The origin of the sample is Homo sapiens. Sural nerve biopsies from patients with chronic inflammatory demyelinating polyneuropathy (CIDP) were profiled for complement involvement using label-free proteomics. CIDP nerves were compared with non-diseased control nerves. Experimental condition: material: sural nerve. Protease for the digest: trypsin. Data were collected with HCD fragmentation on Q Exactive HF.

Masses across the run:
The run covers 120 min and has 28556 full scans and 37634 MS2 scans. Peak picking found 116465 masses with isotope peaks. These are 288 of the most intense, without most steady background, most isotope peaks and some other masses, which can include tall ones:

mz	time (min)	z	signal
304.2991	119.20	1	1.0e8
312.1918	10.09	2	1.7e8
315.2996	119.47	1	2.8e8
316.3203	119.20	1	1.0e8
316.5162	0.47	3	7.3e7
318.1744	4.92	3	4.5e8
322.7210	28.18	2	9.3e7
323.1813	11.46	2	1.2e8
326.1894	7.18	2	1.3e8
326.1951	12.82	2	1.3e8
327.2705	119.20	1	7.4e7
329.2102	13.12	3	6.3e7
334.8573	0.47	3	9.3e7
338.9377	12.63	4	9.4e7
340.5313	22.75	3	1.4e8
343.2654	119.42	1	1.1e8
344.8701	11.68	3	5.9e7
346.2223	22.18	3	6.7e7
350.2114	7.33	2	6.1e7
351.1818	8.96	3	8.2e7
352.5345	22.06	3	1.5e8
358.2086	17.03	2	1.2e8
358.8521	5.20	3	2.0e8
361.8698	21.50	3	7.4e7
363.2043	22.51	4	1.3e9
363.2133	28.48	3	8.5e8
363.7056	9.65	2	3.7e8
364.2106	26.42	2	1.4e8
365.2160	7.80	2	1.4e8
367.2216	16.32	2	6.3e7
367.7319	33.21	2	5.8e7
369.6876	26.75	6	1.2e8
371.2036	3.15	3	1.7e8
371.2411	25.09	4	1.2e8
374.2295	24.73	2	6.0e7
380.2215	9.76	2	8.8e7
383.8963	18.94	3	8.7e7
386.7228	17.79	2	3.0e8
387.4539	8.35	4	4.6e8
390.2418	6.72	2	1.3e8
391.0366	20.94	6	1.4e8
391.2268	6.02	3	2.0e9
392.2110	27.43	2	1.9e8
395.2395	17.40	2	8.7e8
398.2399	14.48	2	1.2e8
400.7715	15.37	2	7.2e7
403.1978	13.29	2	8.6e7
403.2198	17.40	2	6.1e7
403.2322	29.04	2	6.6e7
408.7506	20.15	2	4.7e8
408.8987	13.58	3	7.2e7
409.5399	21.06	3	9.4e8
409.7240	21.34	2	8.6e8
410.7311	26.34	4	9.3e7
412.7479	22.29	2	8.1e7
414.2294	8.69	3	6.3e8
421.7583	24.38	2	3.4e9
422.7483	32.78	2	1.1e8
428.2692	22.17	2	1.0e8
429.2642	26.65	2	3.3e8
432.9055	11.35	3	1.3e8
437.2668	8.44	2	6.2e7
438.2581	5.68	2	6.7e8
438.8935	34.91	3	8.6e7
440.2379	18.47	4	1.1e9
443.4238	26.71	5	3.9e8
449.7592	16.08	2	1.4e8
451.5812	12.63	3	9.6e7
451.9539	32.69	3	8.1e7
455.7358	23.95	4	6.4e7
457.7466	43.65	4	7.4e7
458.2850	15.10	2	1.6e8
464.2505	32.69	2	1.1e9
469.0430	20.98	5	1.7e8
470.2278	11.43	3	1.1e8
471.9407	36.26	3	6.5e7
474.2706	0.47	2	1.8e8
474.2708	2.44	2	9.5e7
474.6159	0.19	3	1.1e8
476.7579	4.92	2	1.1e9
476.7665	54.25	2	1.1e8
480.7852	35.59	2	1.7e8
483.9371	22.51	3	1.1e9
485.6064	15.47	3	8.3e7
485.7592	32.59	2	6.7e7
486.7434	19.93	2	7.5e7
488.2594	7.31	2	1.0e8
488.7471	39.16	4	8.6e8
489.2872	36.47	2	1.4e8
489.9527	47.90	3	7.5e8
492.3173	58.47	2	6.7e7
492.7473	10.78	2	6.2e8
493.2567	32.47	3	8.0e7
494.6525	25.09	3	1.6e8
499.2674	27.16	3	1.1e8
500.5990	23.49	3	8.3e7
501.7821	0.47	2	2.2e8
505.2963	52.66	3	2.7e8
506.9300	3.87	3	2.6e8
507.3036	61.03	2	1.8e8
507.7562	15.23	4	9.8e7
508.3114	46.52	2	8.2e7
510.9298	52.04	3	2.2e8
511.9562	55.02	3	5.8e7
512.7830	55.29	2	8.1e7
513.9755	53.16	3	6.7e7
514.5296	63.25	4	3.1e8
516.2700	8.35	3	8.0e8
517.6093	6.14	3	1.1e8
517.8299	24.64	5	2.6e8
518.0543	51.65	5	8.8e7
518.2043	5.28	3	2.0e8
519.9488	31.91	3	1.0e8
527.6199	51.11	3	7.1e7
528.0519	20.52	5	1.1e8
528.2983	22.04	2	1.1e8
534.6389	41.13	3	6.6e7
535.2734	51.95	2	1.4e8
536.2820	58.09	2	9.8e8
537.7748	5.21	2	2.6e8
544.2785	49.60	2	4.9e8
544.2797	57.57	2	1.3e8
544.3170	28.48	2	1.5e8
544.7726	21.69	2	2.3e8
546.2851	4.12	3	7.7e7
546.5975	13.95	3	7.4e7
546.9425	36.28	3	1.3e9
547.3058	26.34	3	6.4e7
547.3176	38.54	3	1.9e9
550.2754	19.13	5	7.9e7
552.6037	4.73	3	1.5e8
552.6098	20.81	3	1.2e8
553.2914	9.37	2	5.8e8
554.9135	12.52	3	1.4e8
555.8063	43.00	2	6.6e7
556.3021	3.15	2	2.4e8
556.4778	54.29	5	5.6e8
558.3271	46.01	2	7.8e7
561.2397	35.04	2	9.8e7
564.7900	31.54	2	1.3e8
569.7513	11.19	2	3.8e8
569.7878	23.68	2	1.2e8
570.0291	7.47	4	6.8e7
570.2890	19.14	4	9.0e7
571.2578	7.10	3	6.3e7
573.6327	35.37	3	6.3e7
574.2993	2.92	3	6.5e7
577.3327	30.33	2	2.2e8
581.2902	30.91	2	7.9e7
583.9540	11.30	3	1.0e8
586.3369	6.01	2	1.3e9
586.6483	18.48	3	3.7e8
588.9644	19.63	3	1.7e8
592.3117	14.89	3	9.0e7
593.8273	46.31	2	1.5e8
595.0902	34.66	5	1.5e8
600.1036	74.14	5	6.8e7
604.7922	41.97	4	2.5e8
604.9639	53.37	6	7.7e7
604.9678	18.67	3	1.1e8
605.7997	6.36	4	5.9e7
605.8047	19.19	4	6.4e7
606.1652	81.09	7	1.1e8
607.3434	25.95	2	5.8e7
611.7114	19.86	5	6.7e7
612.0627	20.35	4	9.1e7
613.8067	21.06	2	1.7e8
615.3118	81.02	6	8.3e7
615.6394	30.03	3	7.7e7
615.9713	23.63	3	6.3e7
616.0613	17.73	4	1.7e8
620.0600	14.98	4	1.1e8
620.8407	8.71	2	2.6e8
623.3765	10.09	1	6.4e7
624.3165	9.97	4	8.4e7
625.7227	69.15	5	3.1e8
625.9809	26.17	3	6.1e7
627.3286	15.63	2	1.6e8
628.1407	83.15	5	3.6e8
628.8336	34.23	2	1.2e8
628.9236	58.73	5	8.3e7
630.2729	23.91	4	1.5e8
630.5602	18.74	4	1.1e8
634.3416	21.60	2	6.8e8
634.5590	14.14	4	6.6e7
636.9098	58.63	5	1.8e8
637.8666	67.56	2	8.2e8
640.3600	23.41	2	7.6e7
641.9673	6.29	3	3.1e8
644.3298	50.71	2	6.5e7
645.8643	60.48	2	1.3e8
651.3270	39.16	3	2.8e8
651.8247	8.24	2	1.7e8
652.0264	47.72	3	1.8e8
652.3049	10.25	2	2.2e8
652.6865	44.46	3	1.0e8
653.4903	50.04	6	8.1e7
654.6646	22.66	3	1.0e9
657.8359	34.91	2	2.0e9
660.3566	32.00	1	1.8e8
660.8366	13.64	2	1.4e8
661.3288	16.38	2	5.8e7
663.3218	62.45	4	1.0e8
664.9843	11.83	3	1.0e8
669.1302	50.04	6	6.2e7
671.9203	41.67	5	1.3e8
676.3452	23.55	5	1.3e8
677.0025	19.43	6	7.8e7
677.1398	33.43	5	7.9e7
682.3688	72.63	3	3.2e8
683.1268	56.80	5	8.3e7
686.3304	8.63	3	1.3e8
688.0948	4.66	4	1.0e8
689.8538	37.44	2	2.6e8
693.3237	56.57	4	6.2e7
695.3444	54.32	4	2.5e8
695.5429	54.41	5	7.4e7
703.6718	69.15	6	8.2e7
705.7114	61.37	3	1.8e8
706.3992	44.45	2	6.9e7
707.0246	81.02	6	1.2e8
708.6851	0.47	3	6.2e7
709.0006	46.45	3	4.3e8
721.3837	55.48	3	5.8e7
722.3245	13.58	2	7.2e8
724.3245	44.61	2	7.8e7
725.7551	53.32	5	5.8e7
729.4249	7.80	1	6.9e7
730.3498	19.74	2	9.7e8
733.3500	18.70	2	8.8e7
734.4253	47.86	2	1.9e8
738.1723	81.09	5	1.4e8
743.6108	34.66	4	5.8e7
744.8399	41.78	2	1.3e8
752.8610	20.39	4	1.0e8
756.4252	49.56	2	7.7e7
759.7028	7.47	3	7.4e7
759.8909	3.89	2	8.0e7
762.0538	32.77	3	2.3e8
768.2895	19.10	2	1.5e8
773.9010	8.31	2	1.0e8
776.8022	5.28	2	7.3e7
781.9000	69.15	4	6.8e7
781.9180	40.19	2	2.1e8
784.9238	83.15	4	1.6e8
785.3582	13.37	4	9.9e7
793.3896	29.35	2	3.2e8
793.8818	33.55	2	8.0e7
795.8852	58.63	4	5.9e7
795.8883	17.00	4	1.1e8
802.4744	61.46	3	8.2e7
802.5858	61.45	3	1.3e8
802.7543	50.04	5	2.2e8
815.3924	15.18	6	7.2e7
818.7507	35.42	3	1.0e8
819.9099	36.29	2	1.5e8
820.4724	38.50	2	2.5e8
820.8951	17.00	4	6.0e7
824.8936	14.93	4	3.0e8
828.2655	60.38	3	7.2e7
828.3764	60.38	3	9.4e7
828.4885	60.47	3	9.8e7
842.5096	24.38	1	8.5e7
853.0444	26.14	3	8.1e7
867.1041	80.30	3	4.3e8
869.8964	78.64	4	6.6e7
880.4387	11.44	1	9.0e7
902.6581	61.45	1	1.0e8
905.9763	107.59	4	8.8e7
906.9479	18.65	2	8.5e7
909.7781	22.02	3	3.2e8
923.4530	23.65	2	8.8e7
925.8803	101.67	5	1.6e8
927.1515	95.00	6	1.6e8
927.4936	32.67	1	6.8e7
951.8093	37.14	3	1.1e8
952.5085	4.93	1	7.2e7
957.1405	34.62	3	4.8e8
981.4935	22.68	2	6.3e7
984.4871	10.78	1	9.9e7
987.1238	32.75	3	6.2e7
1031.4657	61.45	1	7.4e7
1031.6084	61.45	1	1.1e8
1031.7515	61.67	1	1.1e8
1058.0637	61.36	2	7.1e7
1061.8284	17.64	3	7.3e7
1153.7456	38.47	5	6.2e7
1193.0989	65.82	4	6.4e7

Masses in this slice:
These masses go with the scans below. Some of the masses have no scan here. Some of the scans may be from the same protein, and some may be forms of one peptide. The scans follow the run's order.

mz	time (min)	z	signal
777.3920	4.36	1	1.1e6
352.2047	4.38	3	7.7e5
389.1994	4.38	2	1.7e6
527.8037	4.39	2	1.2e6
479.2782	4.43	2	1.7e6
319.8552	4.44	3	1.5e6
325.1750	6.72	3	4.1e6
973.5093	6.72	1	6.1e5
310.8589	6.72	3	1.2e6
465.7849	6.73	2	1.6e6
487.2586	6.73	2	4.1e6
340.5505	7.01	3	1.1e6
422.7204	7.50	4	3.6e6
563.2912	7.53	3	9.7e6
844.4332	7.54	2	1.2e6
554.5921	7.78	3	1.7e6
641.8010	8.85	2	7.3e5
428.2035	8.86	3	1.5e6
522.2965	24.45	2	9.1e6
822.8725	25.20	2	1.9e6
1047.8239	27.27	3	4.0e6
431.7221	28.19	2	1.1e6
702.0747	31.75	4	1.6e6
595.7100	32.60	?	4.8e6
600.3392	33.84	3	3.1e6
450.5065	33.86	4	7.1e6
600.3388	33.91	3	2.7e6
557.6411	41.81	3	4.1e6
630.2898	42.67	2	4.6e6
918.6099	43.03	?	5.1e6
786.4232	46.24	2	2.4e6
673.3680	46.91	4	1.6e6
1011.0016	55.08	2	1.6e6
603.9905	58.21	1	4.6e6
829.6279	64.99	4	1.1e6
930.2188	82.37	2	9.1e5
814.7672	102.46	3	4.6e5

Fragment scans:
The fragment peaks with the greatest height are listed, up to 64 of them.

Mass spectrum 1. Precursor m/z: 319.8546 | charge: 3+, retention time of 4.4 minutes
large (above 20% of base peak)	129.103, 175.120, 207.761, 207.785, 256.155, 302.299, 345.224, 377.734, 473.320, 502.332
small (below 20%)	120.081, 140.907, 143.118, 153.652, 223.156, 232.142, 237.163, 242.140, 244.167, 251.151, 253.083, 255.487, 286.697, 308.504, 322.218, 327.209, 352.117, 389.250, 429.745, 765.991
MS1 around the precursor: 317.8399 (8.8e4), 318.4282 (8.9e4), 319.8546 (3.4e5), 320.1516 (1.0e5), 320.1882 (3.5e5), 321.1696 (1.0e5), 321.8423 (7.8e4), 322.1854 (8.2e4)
Matched peaks: [(175.120, "y1 +R"), (345.224, "y3 +GL"), (473.320, "y4 +K"), (237.163, "y4++"), (286.697, "y5++ +V"), (322.218, "y6++ +A"), (377.734, "y7-H2O++")]
Ranking:
- NAEAVKGLR	99%

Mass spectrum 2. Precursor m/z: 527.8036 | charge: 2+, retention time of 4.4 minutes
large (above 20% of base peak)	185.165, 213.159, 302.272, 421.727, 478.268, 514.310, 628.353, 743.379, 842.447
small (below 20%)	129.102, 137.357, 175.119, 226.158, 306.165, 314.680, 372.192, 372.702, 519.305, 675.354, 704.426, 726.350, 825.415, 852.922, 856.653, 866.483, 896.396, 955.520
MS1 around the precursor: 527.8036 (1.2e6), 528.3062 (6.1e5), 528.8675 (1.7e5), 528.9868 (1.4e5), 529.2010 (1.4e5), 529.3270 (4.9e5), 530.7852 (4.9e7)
Matched peaks: [(175.119, "y1 +R"), (514.310, "y4 +PKN"), (628.353, "y5 +N"), (314.680, "y5++"), (743.379, "y6 +D"), (372.192, "y6++"), (842.447, "y7 +V"), (421.727, "y7++"), (955.520, "y8 +L"), (478.268, "y8++"), (213.159, "b2 +VL"), (306.165, "y5-NH3++"), (726.350, "y6-NH3"), (825.415, "y7-NH3"), (185.165, "a2")]
Ranking:
- VLVDNPKNR	99%

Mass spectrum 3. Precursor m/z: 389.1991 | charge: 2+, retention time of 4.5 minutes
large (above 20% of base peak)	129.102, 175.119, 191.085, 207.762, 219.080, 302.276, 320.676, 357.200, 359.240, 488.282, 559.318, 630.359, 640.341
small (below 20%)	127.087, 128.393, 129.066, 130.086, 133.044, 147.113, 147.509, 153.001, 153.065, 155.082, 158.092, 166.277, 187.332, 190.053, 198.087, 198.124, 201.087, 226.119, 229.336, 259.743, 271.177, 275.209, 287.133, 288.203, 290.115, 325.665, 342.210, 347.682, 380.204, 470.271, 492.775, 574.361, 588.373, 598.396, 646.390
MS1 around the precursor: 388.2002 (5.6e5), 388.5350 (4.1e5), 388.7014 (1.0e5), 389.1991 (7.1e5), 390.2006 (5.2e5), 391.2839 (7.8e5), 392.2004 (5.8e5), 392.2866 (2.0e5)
Matched peaks: [(175.119, "y1 +R"), (288.203, "y2 +L"), (359.240, "y3 +A"), (488.282, "y4 +E"), (559.318, "y5 +A"), (630.359, "y6 +A"), (219.080, "b2 +M(ox)A"), (290.115, "b3 +A"), (158.092, "y1-NH3"), (271.177, "y2-NH3"), (342.210, "y3-NH3"), (470.271, "y4-H2O"), (155.082, "b2-CH4SO"), (226.119, "b3-CH4SO"), (191.085, "a2"), (357.200, "p-CH4SO++"), (201.087, "int AE")]
Ranking:
- M(ox)AAEALR	99%

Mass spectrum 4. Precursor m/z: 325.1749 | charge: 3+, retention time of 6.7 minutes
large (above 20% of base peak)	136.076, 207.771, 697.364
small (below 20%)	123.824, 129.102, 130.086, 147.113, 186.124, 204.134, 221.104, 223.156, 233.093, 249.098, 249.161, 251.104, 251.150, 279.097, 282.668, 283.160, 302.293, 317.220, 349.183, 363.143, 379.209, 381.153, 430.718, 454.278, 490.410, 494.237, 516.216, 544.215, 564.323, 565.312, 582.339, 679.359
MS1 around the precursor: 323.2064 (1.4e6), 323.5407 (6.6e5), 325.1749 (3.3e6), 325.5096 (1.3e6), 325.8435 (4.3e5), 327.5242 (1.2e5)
Matched peaks: [(147.113, "y1 +K"), (204.134, "y2 +G"), (317.220, "y3 +L"), (454.278, "y4 +H"), (582.339, "y5 +Q"), (697.364, "y6 +D"), (349.183, "y6++"), (430.718, "y7++ +Y"), (129.102, "y1-H2O"), (130.086, "y1-NH3"), (186.124, "y2-H2O"), (565.312, "y5-NH3"), (283.160, "y5-NH3++"), (679.359, "y6-H2O"), (249.161, "a2"), (223.156, "int HL-CO"), (251.104, "int YD-CO"), (251.150, "int HL"), (279.097, "int YD"), (379.209, "int QHL"), (381.153, "int DQH"), (494.237, "int DQHL"), (544.215, "int YDQH"), (136.076, "imm. Y")]
Ranking:
- LYDQHLGK	99%

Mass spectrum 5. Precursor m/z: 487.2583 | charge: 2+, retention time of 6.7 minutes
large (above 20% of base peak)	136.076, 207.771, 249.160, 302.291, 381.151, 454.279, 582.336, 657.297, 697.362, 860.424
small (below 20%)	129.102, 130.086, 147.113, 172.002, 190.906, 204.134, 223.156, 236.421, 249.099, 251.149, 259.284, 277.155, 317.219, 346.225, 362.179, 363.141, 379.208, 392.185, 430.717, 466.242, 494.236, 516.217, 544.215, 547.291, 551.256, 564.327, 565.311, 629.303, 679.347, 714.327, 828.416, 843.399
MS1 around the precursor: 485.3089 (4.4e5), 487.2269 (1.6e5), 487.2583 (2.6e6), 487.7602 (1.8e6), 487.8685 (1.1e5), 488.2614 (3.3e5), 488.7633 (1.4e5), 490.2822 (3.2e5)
The same neutral mass as scan 4, in a different charge state and at about the same time. The peaks in common include scan 4's y1, y2, y3, y4, y5, y6 and y7++.
Matched peaks: [(147.113, "y1 +K"), (204.134, "y2 +G"), (317.219, "y3 +L"), (454.279, "y4 +H"), (582.336, "y5 +Q"), (697.362, "y6 +D"), (860.424, "y7 +Y"), (430.717, "y7++"), (277.155, "b2 +LY"), (392.185, "b3 +D"), (657.297, "b5 +QH"), (129.102, "y1-H2O"), (130.086, "y1-NH3"), (565.311, "y5-NH3"), (679.347, "y6-H2O"), (843.399, "y7-NH3"), (249.160, "a2"), (629.303, "a5"), (223.156, "int HL-CO"), (251.149, "int HL"), (379.208, "int QHL"), (381.151, "int DQH"), (494.236, "int DQHL"), (544.215, "int YDQH"), (136.076, "imm. Y")]
Ranking:
- LYDQHLGK	99%

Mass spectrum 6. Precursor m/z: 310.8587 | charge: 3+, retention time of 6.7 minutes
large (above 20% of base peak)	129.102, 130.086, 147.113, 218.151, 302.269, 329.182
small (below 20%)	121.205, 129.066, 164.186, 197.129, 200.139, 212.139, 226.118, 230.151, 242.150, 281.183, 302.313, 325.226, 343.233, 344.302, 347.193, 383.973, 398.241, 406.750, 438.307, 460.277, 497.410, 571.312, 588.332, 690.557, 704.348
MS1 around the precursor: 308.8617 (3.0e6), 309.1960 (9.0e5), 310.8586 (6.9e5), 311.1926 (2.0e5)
Matched peaks: [(147.113, "y1 +K"), (218.151, "y2 +A"), (347.193, "y3 +E"), (460.277, "y4 +L"), (588.332, "y5 +Q"), (230.151, "b2 +TK"), (343.233, "b3 +I"), (129.102, "y1-H2O"), (130.086, "y1-NH3"), (200.139, "y2-H2O"), (329.182, "y3-H2O"), (571.312, "y5-NH3"), (406.750, "y7-NH3++"), (212.139, "b2-H2O"), (325.226, "b3-H2O"), (242.150, "int IQ")]
Ranking:
- TKIQLEAK	99%

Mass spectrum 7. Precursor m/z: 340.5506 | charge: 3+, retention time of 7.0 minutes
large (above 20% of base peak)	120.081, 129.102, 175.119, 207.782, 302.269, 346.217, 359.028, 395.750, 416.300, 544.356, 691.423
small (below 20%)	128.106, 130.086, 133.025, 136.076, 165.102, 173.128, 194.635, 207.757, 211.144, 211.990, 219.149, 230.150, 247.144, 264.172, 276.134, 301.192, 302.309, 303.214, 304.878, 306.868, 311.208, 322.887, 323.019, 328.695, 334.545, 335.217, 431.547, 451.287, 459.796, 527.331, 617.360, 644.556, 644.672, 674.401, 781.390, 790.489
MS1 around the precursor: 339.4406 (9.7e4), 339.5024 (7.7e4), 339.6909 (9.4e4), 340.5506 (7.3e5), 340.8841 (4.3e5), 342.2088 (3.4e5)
Matched peaks: [(175.119, "y1 +R"), (303.214, "y2 +K"), (416.300, "y3 +L"), (544.356, "y4 +Q"), (691.423, "y5 +F"), (346.217, "y5++"), (790.489, "y6 +V"), (395.750, "y6++"), (459.796, "y7++ +K"), (306.868, "y7+++"), (230.150, "b2 +TK"), (527.331, "y4-NH3"), (264.172, "y4-NH3++"), (674.401, "y5-NH3"), (451.287, "y7-NH3++"), (311.208, "b3-H2O"), (334.545, "p-H2O+++"), (219.149, "int VF-CO"), (247.144, "int VF"), (276.134, "int FQ"), (120.081, "imm. F")]
Ranking:
- TKVFQLKR	99%

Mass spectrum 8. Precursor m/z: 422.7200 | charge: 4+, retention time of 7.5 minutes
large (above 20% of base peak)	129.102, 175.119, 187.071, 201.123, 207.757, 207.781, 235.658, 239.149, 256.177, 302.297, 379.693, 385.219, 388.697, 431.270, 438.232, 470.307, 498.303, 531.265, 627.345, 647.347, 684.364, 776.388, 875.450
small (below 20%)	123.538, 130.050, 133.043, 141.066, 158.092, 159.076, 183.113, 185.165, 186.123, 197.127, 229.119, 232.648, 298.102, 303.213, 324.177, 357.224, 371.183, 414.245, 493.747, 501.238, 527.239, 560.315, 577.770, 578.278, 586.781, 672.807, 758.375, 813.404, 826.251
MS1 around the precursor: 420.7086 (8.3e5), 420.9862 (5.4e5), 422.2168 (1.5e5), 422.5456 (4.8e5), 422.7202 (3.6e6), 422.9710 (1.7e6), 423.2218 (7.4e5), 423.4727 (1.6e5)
Matched peaks: [(175.119, "y1 +R"), (303.213, "y2 +K"), (431.270, "y3 +Q"), (560.315, "y4 +E"), (647.347, "y5 +S"), (324.177, "y5++"), (776.388, "y6 +E"), (388.697, "y6++"), (875.450, "y7 +V"), (438.232, "y7++"), (531.265, "y9++ +GE"), (256.177, "b2 +VR"), (385.219, "b3 +E"), (498.303, "b4 +L"), (627.345, "b5 +E"), (684.364, "b6 +G"), (813.404, "b7 +E"), (158.092, "y1-NH3"), (414.245, "y3-NH3"), (758.375, "y6-H2O"), (379.693, "y6-H2O++"), (493.747, "y8-H2O++"), (586.781, "y10-H2O++"), (239.149, "b2-NH3"), (357.224, "a3"), (470.307, "a4"), (159.076, "int EG-CO"), (187.071, "int EG"), (201.123, "int EV-CO"), (229.119, "int EV")]
Ranking:
- VRELEGEVESEQKR	99%

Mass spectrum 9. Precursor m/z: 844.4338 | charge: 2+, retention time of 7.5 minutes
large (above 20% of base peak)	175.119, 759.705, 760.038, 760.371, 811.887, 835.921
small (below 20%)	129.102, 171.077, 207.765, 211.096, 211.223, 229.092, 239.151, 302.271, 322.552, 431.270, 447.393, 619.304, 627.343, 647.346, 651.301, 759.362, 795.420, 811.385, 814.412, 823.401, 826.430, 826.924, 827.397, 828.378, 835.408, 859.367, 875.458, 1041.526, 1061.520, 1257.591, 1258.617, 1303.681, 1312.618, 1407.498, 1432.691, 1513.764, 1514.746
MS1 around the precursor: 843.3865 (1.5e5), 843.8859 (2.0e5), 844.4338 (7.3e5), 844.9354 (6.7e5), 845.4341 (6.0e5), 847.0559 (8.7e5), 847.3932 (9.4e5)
The same neutral mass as scan 8, in a different charge state and at about the same time. Recurring here: that scan's b5, y1, y3, y5 and y7.
Matched peaks: [(175.119, "y1 +R"), (431.270, "y3 +QK"), (647.346, "y5 +SE"), (875.458, "y7 +VE"), (1061.520, "y9 +GE"), (1432.691, "y12 +ELE"), (627.343, "b5"), (1041.526, "b9"), (1257.591, "b11 +SE"), (1513.764, "b13 +QK"), (759.362, "y6-NH3"), (239.151, "b2-NH3"), (835.921, "p-NH3++")]
Ranking:
- VRELEGEVESEQKR	90%

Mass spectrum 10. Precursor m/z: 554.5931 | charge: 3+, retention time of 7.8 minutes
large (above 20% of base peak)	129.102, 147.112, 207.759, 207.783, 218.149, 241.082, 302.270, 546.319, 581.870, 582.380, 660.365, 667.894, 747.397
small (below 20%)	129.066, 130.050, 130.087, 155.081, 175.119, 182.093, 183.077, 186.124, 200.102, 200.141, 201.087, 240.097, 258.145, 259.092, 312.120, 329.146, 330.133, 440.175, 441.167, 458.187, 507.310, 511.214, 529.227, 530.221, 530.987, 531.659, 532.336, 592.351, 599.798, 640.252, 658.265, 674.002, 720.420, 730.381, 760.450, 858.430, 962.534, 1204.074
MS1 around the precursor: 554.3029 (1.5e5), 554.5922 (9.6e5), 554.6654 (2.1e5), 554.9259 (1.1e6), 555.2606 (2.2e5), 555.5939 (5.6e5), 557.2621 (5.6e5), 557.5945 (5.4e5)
Matched peaks: [(147.112, "y1 +K"), (218.149, "y2 +A"), (546.319, "y5 +TNL"), (660.365, "y6 +N"), (747.397, "y7 +S"), (200.102, "b2 +QA"), (329.146, "b3 +E"), (458.187, "b4 +E"), (529.227, "b5 +A"), (658.265, "b6 +E"), (129.102, "y1-H2O"), (130.087, "y1-NH3"), (200.141, "y2-H2O"), (858.430, "y8-NH3"), (182.093, "b2-H2O"), (183.077, "b2-NH3"), (312.120, "b3-NH3"), (440.175, "b4-H2O"), (511.214, "b5-H2O"), (640.252, "b6-H2O"), (201.087, "int AE"), (241.082, "int EE-H2O"), (259.092, "int EE")]
Ranking:
- QAEEAEEQSNTNLAK	99%

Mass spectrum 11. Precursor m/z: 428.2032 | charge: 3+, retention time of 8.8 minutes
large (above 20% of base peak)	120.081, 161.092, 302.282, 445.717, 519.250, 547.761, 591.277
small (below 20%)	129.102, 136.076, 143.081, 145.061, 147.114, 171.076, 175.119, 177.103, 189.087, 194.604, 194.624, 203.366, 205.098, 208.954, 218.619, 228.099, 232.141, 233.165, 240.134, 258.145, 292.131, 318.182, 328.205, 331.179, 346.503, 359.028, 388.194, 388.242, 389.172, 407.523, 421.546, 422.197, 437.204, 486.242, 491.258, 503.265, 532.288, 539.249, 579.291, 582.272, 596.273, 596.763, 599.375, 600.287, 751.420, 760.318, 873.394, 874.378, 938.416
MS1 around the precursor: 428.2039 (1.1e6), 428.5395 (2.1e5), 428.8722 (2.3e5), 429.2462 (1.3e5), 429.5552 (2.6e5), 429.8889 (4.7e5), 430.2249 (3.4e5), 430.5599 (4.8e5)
Matched peaks: [(175.119, "y1 +R"), (232.141, "y2 +G"), (388.242, "y3 +R"), (194.624, "y3++"), (503.265, "y4 +D"), (389.172, "y6++ +C(cam)N"), (445.717, "y7++ +L"), (519.250, "y8++ +F"), (346.503, "y8+++"), (547.761, "y9++ +G"), (591.277, "y10++ +S"), (189.087, "b2 +TS"), (486.242, "y4-NH3"), (600.287, "y5-NH3"), (760.318, "y6-NH3"), (873.394, "y7-NH3"), (437.204, "y7-NH3++"), (539.249, "y9-NH3++"), (582.272, "y10-H2O++"), (171.076, "b2-H2O"), (228.099, "b3-H2O"), (161.092, "a2"), (422.197, "p-H2O+++"), (145.061, "int SG"), (177.103, "int GF-CO"), (205.098, "int GF"), (292.131, "int SGF"), (318.182, "int GFL"), (120.081, "imm. F")]
Ranking:
- TSGFLC(cam)NDRGR	99%

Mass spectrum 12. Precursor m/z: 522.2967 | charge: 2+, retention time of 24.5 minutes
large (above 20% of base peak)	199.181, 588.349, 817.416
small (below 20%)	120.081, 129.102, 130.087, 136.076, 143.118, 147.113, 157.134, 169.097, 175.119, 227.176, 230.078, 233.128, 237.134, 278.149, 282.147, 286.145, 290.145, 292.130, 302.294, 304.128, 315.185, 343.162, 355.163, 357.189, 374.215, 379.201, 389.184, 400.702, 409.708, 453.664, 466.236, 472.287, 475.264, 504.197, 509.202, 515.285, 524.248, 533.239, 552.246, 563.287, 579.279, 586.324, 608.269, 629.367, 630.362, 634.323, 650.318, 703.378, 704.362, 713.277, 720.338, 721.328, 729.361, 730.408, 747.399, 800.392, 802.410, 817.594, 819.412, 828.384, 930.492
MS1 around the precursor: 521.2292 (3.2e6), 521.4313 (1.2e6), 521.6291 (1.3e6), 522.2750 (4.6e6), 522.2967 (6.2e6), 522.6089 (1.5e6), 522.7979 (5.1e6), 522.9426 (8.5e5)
Matched peaks: [(175.119, "y1 +R"), (374.215, "y3 +AQ"), (475.264, "y4 +T"), (588.349, "y5 +L"), (703.378, "y6 +D"), (817.416, "y7 +N"), (930.492, "y8 +I"), (227.176, "b2 +LI"), (357.189, "y3-NH3"), (800.392, "y7-NH3"), (400.702, "y7-NH3++"), (199.181, "a2"), (230.078, "int ND"), (343.162, "int IND")]
Ranking:
- LINDLTAQR	99%
Further peaks fit a co-eluting peptide: M(ox)QKEITALAPSTMK, 3+, precursor 522.27. Ions: y1 147.113, y3 379.201, y4 466.236, b4 533.239, y5 563.287, y6 634.323

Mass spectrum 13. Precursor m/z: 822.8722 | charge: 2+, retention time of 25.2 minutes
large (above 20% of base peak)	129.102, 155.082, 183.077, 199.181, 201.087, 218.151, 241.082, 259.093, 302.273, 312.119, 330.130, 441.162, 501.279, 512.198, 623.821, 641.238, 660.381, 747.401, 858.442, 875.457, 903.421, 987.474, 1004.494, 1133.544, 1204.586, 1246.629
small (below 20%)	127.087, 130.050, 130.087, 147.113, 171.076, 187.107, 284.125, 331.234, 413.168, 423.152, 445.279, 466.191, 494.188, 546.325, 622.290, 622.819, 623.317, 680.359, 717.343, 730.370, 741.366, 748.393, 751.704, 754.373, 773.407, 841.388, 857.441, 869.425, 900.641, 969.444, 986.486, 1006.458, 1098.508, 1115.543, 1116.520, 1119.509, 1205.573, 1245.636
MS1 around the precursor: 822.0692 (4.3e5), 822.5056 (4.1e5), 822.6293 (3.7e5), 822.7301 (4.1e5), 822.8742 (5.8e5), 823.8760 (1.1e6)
Relative to scan 10, the neutral mass is about 17.03 Da lighter. The peaks in common include scan 10's y1, y2, y5 and y7. Moved by the same mass: that scan's b2 to 183.077, b3 to 312.119, b4 to 441.162, b5 to 512.198, b6 to 641.238.
Matched peaks: [(147.113, "y1 +K"), (218.151, "y2 +A"), (331.234, "y3 +L"), (445.279, "y4 +N"), (546.325, "y5 +T"), (747.401, "y7 +SN"), (875.457, "y8 +Q"), (1004.494, "y9 +E"), (1133.544, "y10 +E"), (1204.586, "y11 +A"), (183.077, "b2 +(pyro)-QA"), (312.119, "b3 +E"), (441.162, "b4 +E"), (512.198, "b5 +A"), (641.238, "b6 +E"), (129.102, "y1-H2O"), (130.087, "y1-NH3"), (730.370, "y7-NH3"), (857.441, "y8-H2O"), (986.486, "y9-H2O"), (987.474, "y9-NH3"), (1115.543, "y10-H2O"), (1116.520, "y10-NH3"), (423.152, "b4-H2O"), (494.188, "b5-H2O"), (155.082, "a2"), (284.125, "a3"), (413.168, "a4"), (201.087, "int AE"), (241.082, "int EE-H2O"), (259.093, "int EE"), (330.130, "int AEE")]
Ranking:
- (pyro)-QAEEAEEQSNTNLAK	99%

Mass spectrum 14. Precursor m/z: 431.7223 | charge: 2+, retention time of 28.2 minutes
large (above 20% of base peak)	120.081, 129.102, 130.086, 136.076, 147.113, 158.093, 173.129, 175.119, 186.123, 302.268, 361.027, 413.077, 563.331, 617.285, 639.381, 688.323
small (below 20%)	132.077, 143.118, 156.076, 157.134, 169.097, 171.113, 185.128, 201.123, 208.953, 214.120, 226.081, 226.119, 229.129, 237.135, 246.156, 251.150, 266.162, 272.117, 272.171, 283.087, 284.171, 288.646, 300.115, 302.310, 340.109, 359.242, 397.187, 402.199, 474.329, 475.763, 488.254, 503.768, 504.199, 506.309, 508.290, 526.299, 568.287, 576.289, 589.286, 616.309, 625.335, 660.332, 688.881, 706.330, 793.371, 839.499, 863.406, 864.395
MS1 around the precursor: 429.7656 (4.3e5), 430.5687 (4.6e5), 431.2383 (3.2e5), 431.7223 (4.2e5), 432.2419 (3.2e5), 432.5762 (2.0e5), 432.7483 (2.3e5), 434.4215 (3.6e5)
Matched peaks: [(175.119, "y1 +R"), (246.156, "y2 +A"), (359.242, "y3 +L"), (506.309, "y4 +F"), (563.331, "y5 +G"), (300.115, "b2 +C(pyrocam)R"), (504.199, "b4 +GF"), (617.285, "b5 +L"), (688.323, "b6 +A"), (158.093, "y1-NH3"), (229.129, "y2-NH3"), (283.087, "b2-NH3"), (340.109, "b3-NH3"), (272.117, "a2"), (660.332, "a6"), (120.081, "imm. F")]
Ranking:
- C(pyrocam)RGFLAR	75%
- another sequence or form	25%

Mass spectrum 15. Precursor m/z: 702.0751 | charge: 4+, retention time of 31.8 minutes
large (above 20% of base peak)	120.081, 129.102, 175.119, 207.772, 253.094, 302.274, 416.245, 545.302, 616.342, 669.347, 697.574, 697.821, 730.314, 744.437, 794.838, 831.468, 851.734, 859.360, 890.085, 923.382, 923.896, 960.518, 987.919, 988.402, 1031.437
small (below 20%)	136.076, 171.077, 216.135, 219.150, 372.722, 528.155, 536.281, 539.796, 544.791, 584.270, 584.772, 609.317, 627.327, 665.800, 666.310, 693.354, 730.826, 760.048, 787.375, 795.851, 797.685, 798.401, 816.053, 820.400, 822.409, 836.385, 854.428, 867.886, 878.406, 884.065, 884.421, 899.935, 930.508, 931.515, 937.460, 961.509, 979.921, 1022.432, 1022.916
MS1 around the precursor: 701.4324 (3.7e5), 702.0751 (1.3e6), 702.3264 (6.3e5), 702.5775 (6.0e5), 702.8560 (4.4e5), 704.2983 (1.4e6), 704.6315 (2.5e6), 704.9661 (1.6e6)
Matched peaks: [(175.119, "y1 +R"), (545.302, "y4 +ELQ"), (616.342, "y5 +A"), (744.437, "y6 +K"), (372.722, "y6++"), (831.468, "y7 +S"), (416.245, "y7++"), (960.518, "y8 +E"), (544.791, "y9++ +Q"), (609.317, "y10++ +E"), (760.048, "y18+++"), (798.401, "y19+++ +D"), (851.734, "y20+++ +C(cam)"), (890.085, "y21+++ +D"), (253.094, "b2 +HD"), (528.155, "b4 +C(cam)D"), (584.270, "b9++"), (665.800, "b10++ +Y"), (730.314, "b11++ +E"), (794.838, "b12++ +E"), (859.360, "b13++ +E"), (923.382, "b14++ +Q"), (987.919, "b15++ +E"), (1031.437, "b16++ +S"), (536.281, "y9-NH3++"), (1022.432, "b8-NH3"), (1022.916, "b16-NH3++"), (697.574, "p-H2O++++"), (697.821, "p-NH3++++"), (216.135, "int SK"), (136.076, "imm. Y"), (584.772, "b9++ isotope")]
Ranking:
- HDC(cam)DLLREQYEEEQESKAELQR	99%

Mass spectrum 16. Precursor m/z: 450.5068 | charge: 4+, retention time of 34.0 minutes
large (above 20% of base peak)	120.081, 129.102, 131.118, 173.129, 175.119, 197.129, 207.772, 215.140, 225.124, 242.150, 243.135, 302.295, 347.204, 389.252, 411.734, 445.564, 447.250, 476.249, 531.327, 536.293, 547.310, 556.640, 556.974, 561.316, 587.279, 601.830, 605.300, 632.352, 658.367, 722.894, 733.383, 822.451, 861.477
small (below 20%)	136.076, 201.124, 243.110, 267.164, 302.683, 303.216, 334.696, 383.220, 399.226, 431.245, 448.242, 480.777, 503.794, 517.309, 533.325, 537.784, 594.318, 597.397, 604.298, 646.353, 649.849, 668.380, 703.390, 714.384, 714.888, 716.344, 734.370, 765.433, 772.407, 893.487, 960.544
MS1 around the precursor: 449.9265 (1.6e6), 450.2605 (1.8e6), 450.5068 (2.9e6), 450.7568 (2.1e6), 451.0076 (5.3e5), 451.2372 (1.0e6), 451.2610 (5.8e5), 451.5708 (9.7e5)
Matched peaks: [(303.216, "y2 +RK"), (517.309, "y4 +VD"), (646.353, "y5 +E"), (733.383, "y6 +S"), (861.477, "y7 +K"), (431.245, "y7++"), (960.544, "y8 +V"), (480.777, "y8++"), (601.830, "y10++ +NQ"), (658.367, "y11++ +L"), (722.894, "y12++ +E"), (242.150, "b2 +IQ"), (129.102, "y1-H2O"), (536.293, "y9-NH3++"), (649.849, "y11-NH3++"), (714.384, "y12-NH3++"), (225.124, "b2-NH3"), (714.888, "y12-NH3++ isotope")]
Ranking:
- IQLELNQVKSEVDRK	99%

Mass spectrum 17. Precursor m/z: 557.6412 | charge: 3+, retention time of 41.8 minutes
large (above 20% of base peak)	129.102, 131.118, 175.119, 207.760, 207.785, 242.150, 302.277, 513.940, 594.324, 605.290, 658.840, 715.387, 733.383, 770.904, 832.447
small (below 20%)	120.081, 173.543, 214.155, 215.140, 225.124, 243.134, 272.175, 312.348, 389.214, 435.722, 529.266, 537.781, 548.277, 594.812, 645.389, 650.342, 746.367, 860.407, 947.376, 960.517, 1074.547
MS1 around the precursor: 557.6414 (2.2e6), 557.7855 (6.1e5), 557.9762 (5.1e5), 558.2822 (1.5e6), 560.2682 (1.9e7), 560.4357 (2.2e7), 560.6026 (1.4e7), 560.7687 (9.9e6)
Relative to scan 16, the neutral mass is about 128.10 Da lighter. Recurring here: that scan's b2. Shifted by that mass: scan 16's y2 to 175.119 (y1 here), y4 to 389.214 (y3 here), y6 to 605.290 (y5 here), y7 to 733.383 (y6 here), y8 to 832.447 (y7 here).
Matched peaks: [(175.119, "y1 +R"), (389.214, "y3 +VD"), (605.290, "y5 +SE"), (733.383, "y6 +K"), (832.447, "y7 +V"), (960.517, "y8 +Q"), (1074.547, "y9 +N"), (537.781, "y9++"), (594.324, "y10++ +L"), (658.840, "y11++ +E"), (715.387, "y12++ +L"), (242.150, "b2 +IQ"), (529.266, "y9-NH3++"), (770.904, "y13-NH3++"), (225.124, "b2-NH3"), (214.155, "a2"), (215.140, "int LE-CO"), (243.134, "int LE")]
Ranking:
- IQLELNQVKSEVDR	99%

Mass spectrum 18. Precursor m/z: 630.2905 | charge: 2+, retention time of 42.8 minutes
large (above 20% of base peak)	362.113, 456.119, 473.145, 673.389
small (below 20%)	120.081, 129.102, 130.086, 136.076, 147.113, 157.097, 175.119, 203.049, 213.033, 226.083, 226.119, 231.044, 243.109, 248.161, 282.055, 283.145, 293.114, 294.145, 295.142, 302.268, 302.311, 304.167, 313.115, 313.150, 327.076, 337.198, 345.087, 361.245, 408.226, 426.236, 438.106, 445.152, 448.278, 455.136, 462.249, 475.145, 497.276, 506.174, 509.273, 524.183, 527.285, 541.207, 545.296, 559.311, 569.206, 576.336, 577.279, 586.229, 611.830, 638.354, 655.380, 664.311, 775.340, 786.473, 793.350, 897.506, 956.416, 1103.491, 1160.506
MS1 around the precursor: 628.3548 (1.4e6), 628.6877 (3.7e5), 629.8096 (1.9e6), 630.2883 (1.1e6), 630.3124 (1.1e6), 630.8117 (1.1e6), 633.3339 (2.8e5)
Matched peaks: [(175.119, "y1 +R"), (462.249, "y4 +VMG"), (577.279, "y5 +D"), (664.311, "y6 +S"), (793.350, "y7 +E"), (956.416, "y8 +Y"), (1103.491, "y9 +F"), (1160.506, "y10 +G"), (157.097, "b2 +VG"), (304.167, "b3 +F"), (775.340, "y7-H2O"), (129.102, "a2"), (120.081, "imm. F"), (136.076, "imm. Y")]
Ranking:
- VGFYESDVMGR	99%

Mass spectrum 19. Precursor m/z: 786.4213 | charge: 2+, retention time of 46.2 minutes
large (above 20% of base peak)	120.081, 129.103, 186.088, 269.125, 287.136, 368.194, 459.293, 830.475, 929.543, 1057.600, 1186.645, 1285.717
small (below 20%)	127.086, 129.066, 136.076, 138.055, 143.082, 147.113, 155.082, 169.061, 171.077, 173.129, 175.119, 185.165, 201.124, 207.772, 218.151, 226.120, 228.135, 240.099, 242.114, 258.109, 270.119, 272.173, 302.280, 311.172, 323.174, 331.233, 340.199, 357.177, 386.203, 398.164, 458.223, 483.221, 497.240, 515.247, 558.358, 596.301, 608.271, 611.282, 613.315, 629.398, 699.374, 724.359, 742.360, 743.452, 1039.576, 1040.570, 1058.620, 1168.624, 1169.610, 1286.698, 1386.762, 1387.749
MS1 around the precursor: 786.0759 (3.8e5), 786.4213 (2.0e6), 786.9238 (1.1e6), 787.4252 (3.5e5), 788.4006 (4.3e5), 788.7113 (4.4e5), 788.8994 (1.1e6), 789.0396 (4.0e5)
Matched peaks: [(147.113, "y1 +K"), (218.151, "y2 +A"), (331.233, "y3 +L"), (459.293, "y5 +GA"), (558.358, "y6 +V"), (629.398, "y7 +A"), (830.475, "y9 +SN"), (929.543, "y10 +V"), (1057.600, "y11 +Q"), (1186.645, "y12 +E"), (1285.717, "y13 +V"), (1386.762, "y14 +T"), (186.088, "b2 +GQ"), (287.136, "b3 +T"), (386.203, "b4 +V"), (515.247, "b5 +E"), (129.103, "y1-H2O"), (201.124, "y2-NH3"), (1040.570, "y11-NH3"), (1168.624, "y12-H2O"), (1169.610, "y12-NH3"), (169.061, "b2-NH3"), (269.125, "b3-H2O"), (368.194, "b4-H2O"), (497.240, "b5-H2O"), (724.359, "b7-H2O"), (129.066, "int GA"), (228.135, "int QV"), (240.099, "int EQ-H2O"), (258.109, "int EQ"), (357.177, "int VEQ"), (458.223, "int QTVE")]
Ranking:
- GQTVEQVSNAVGALAK	99%

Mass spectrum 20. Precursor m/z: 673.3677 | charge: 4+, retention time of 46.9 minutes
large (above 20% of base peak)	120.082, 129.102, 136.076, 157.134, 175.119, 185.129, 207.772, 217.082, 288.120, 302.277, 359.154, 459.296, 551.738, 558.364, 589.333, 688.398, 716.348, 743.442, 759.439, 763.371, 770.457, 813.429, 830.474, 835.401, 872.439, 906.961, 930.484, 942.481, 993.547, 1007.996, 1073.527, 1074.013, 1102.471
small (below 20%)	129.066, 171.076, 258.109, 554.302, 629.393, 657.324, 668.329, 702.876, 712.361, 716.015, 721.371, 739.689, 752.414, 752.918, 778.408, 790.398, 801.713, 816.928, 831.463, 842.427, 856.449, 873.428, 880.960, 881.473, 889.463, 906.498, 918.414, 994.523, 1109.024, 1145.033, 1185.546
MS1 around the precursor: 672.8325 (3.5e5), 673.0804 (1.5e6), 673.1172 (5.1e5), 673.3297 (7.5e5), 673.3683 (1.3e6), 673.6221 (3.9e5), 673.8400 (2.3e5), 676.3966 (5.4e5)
Matched peaks: [(459.296, "y5"), (558.364, "y6 +V"), (629.393, "y7 +A"), (743.442, "y8 +N"), (830.474, "y9 +S"), (790.398, "b7"), (889.463, "b8 +V"), (702.876, "b13++"), (752.414, "b14++ +V"), (816.928, "b15++ +E"), (880.960, "b16++ +Q"), (930.484, "b17++ +V"), (129.102, "y1-H2O"), (872.439, "b8-NH3"), (136.076, "imm. Y"), (752.918, "b14++ isotope")]
Ranking:
- VKVGNEYVTKGQTVEQVSNAVGALAK selected as M+1	90%

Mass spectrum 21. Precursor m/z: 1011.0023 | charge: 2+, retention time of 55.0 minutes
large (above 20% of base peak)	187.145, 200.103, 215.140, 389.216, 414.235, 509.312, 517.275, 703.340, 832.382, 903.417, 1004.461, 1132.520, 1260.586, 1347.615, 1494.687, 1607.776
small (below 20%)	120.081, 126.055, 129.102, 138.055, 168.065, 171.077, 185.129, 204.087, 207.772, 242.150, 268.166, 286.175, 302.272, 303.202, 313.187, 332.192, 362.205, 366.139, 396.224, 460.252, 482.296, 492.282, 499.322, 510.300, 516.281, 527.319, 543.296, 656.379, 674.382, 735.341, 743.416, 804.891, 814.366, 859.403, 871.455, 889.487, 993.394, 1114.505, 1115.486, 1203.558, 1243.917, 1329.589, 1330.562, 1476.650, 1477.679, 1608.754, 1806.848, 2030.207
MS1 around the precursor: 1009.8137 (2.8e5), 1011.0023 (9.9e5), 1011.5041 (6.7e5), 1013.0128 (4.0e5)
Matched peaks: [(332.192, "y4"), (389.216, "y5 +G"), (460.252, "y6 +A"), (517.275, "y7 +G"), (703.340, "y9 +GE"), (832.382, "y10 +E"), (903.417, "y11 +A"), (1004.461, "y12 +T"), (1132.520, "y13 +Q"), (1203.558, "y14 +A"), (1260.586, "y15 +G"), (1347.615, "y16 +S"), (1494.687, "y17 +F"), (1607.776, "y18 +L"), (1806.848, "y20 +AQ"), (215.140, "b2 +TL"), (286.175, "b3 +A"), (414.235, "b4 +Q"), (527.319, "b5 +L"), (674.382, "b6 +F"), (889.487, "b9 +SGA"), (129.102, "y1-H2O"), (814.366, "y10-H2O"), (1114.505, "y13-H2O"), (1115.486, "y13-NH3"), (1329.589, "y16-H2O"), (1476.650, "y17-H2O"), (1477.679, "y17-NH3"), (859.403, "y19-H2O++"), (268.166, "b3-H2O"), (396.224, "b4-H2O"), (509.312, "b5-H2O"), (510.300, "b5-NH3"), (656.379, "b6-H2O"), (743.416, "b7-H2O"), (871.455, "b9-H2O"), (187.145, "a2"), (499.322, "a5"), (185.129, "int LA"), (200.103, "int AQ"), (242.150, "int QL"), (313.187, "int LAQ"), (120.081, "imm. F")]
Ranking:
- TLAQLFSGAQTAEGEGAGGGAK	99%

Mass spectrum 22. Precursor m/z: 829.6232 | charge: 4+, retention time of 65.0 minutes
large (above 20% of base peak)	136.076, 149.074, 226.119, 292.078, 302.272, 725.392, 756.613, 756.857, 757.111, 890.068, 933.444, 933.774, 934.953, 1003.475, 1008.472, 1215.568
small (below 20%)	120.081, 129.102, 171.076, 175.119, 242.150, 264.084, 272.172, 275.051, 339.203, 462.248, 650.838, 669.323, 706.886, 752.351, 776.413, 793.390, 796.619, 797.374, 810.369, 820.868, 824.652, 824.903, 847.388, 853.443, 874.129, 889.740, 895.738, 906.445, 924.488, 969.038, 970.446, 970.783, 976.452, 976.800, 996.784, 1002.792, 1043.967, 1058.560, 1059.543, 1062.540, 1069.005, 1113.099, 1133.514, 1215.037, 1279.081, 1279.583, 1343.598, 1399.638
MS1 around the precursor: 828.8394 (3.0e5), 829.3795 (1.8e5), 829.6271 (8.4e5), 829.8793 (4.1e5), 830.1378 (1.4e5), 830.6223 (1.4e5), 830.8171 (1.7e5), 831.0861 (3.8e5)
Matched peaks: [(175.119, "y1 +R"), (462.248, "y4 +VMG"), (793.390, "y14++"), (906.445, "y16++ +PE"), (934.953, "y17++ +G"), (1003.475, "y18++ +H"), (669.323, "y18+++"), (1069.005, "y19++ +M"), (1133.514, "y20++ +E"), (1215.037, "y21++ +Y"), (810.369, "y21+++"), (1279.081, "y22++ +Q"), (1343.598, "y23++ +Q(deam)"), (933.774, "y24+++ +L"), (976.452, "y25+++ +Q"), (756.857, "y26++++ +P"), (292.078, "b2 +MC(cam)"), (264.084, "a2"), (339.203, "int PQL"), (120.081, "imm. F"), (136.076, "imm. Y"), (757.111, "y26++++ isotope"), (1279.583, "y22++ isotope")]
Ranking:
- MC(cam)PQLQ(deam)QYEMHGPEGLRVGFYESDVMGR	45%
- MC(cam)PQLQQ(deam)YEMHGPEGLRVGFYESDVMGR	30%
- MC(cam)PQ(deam)LQQYEMHGPEGLRVGFYESDVMGR	15%
- MC(cam)PQLQQYEMHGPEGLRVGFYESDVMGR selected as M+1	5%

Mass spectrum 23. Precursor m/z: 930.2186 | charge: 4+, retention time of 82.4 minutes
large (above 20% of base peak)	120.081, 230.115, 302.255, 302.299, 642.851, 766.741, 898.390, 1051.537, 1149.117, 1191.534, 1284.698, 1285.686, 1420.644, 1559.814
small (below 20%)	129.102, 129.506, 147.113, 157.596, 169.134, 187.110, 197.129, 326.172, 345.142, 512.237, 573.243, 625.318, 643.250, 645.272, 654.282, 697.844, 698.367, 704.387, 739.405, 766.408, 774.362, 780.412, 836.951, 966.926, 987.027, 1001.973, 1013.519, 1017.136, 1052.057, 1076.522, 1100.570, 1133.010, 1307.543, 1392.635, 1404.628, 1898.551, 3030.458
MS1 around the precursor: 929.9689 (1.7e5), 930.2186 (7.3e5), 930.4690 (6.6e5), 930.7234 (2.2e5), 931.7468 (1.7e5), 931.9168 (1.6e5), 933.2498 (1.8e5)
Matched peaks: [(147.113, "y1 +K"), (1284.698, "y11"), (642.851, "y11++"), (1559.814, "y13 +FQ"), (780.412, "y13++"), (836.951, "y14++ +L"), (1100.570, "y19++"), (1149.117, "y20++ +P"), (766.408, "y20+++"), (230.115, "b2 +TQ"), (345.142, "b3 +D"), (1307.543, "b12"), (654.282, "b12++"), (1420.644, "b13 +I"), (129.102, "y1-H2O"), (698.367, "y12-NH3++"), (645.272, "b12-H2O++"), (169.134, "int PV-CO"), (197.129, "int PV"), (326.172, "int PVE"), (512.237, "int PVEGE"), (625.318, "int PVEGEL"), (120.081, "imm. F"), (766.741, "y20+++ isotope")]
Ranking:
- TQDGTAQGNRDYIPVEGELLFQPGEAWKELQVK selected as M+1	90%

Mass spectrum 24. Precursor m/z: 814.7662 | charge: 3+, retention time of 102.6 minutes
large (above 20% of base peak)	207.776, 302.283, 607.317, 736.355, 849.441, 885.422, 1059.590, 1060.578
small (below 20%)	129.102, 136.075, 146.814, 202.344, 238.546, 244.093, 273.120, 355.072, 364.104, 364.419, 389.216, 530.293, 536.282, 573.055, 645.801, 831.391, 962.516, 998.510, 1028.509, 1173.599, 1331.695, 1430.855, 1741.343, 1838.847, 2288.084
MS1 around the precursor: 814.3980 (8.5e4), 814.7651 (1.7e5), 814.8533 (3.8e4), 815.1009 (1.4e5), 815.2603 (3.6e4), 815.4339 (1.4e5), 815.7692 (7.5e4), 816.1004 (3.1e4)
Matched peaks: [(389.216, "y4"), (536.282, "y5 +F"), (607.317, "y6 +A"), (736.355, "y7 +E"), (849.441, "y8 +L"), (962.516, "y9 +L"), (1059.590, "y10 +P"), (530.293, "y10++"), (1331.695, "y13 +SAN"), (885.422, "b8"), (998.510, "b9 +I"), (129.102, "y1-H2O"), (244.093, "int DQ"), (273.120, "int SAN")]
Ranking:
- IQGTLEDQIISANPLLEAFGNAK	90%

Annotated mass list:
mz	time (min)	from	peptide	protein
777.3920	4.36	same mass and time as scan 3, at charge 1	M(ox)AAEALR	MYH2 (or a close relative)
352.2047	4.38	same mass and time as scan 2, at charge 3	VLVDNPKNR	ITGB4
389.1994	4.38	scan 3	M(ox)AAEALR	MYH2 (or a close relative)
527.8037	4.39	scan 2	VLVDNPKNR	ITGB4
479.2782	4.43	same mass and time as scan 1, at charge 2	NAEAVKGLR	MYH2 (or a close relative)
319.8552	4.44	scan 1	NAEAVKGLR	MYH2 (or a close relative)
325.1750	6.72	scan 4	LYDQHLGK	MYH2 (or a close relative)
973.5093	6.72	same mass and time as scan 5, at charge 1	LYDQHLGK	MYH2 (or a close relative)
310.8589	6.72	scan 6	TKIQLEAK	MYH2 (or a close relative)
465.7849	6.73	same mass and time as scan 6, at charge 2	TKIQLEAK	MYH2 (or a close relative)
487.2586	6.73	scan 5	LYDQHLGK	MYH2 (or a close relative)
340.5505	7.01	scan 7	TKVFQLKR	A2M
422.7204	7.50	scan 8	VRELEGEVESEQKR	MYH2 (or a close relative)
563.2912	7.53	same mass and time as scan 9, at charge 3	VRELEGEVESEQKR	MYH2 (or a close relative)
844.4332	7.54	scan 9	VRELEGEVESEQKR	MYH2 (or a close relative)
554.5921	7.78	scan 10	QAEEAEEQSNTNLAK	MYH2
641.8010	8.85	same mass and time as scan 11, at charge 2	TSGFLC(cam)NDRGR	ITGB4
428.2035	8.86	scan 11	TSGFLC(cam)NDRGR	ITGB4
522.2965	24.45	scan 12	LINDLTAQR	MYH2 (or a close relative)
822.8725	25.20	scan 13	(pyro)-QAEEAEEQSNTNLAK	MYH2
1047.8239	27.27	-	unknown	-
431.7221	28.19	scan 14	C(pyrocam)RGFLAR (uncertain)	MYH2 (or a close relative), if the peptide is right
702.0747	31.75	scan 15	HDC(cam)DLLREQYEEEQESKAELQR	MYH2
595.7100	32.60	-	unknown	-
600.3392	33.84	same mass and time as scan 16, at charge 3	IQLELNQVKSEVDRK	MYH2 (or a close relative)
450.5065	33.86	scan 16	IQLELNQVKSEVDRK	MYH2 (or a close relative)
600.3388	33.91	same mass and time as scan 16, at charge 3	IQLELNQVKSEVDRK	MYH2 (or a close relative)
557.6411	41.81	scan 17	IQLELNQVKSEVDR	MYH2 (or a close relative)
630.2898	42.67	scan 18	VGFYESDVMGR	A2M
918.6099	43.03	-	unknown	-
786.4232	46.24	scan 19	GQTVEQVSNAVGALAK	MYH2
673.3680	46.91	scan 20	VKVGNEYVTKGQTVEQVSNAVGALAK selected as M+1	MYH2
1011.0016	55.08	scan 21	TLAQLFSGAQTAEGEGAGGGAK	MYH2
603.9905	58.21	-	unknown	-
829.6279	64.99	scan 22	MC(cam)PQLQ(deam)QYEMHGPEGLRVGFYESDVMGR (modification uncertain)	A2M
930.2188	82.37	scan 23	TQDGTAQGNRDYIPVEGELLFQPGEAWKELQVK selected as M+1	ITGB4
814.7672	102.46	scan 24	IQGTLEDQIISANPLLEAFGNAK	MYH2

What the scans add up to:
- Scans 1, 3, 4, 5, 6, 8, 9, 10, 12, 13, 15, 16, 17, 19, 20, 21 and 24: 14 peptides of Myosin-2 (MYH2, Q9UKX2). These scans cover residues 215-237, 407-432, 555-562, 619-640, 917-924, 1275-1283, 1344-1365, 1567-1581, 1641-1647, 1825-1847 and 1887-1901 of its 1941 residues. 8 of the peptides could also come from a close relative. Scan 14 may belong here too.
- Scans 2, 11 and 23: 3 peptides of Integrin beta-4 (ITGB4, P16144). These scans cover residues 546-556, 1028-1060 and 1273-1281 of its 1822 residues.
- Scans 7, 18 and 22: 3 peptides of Alpha-2-macroglobulin (A2M, P01023). These scans cover residues 306-313 and 688-715 of its 1474 residues.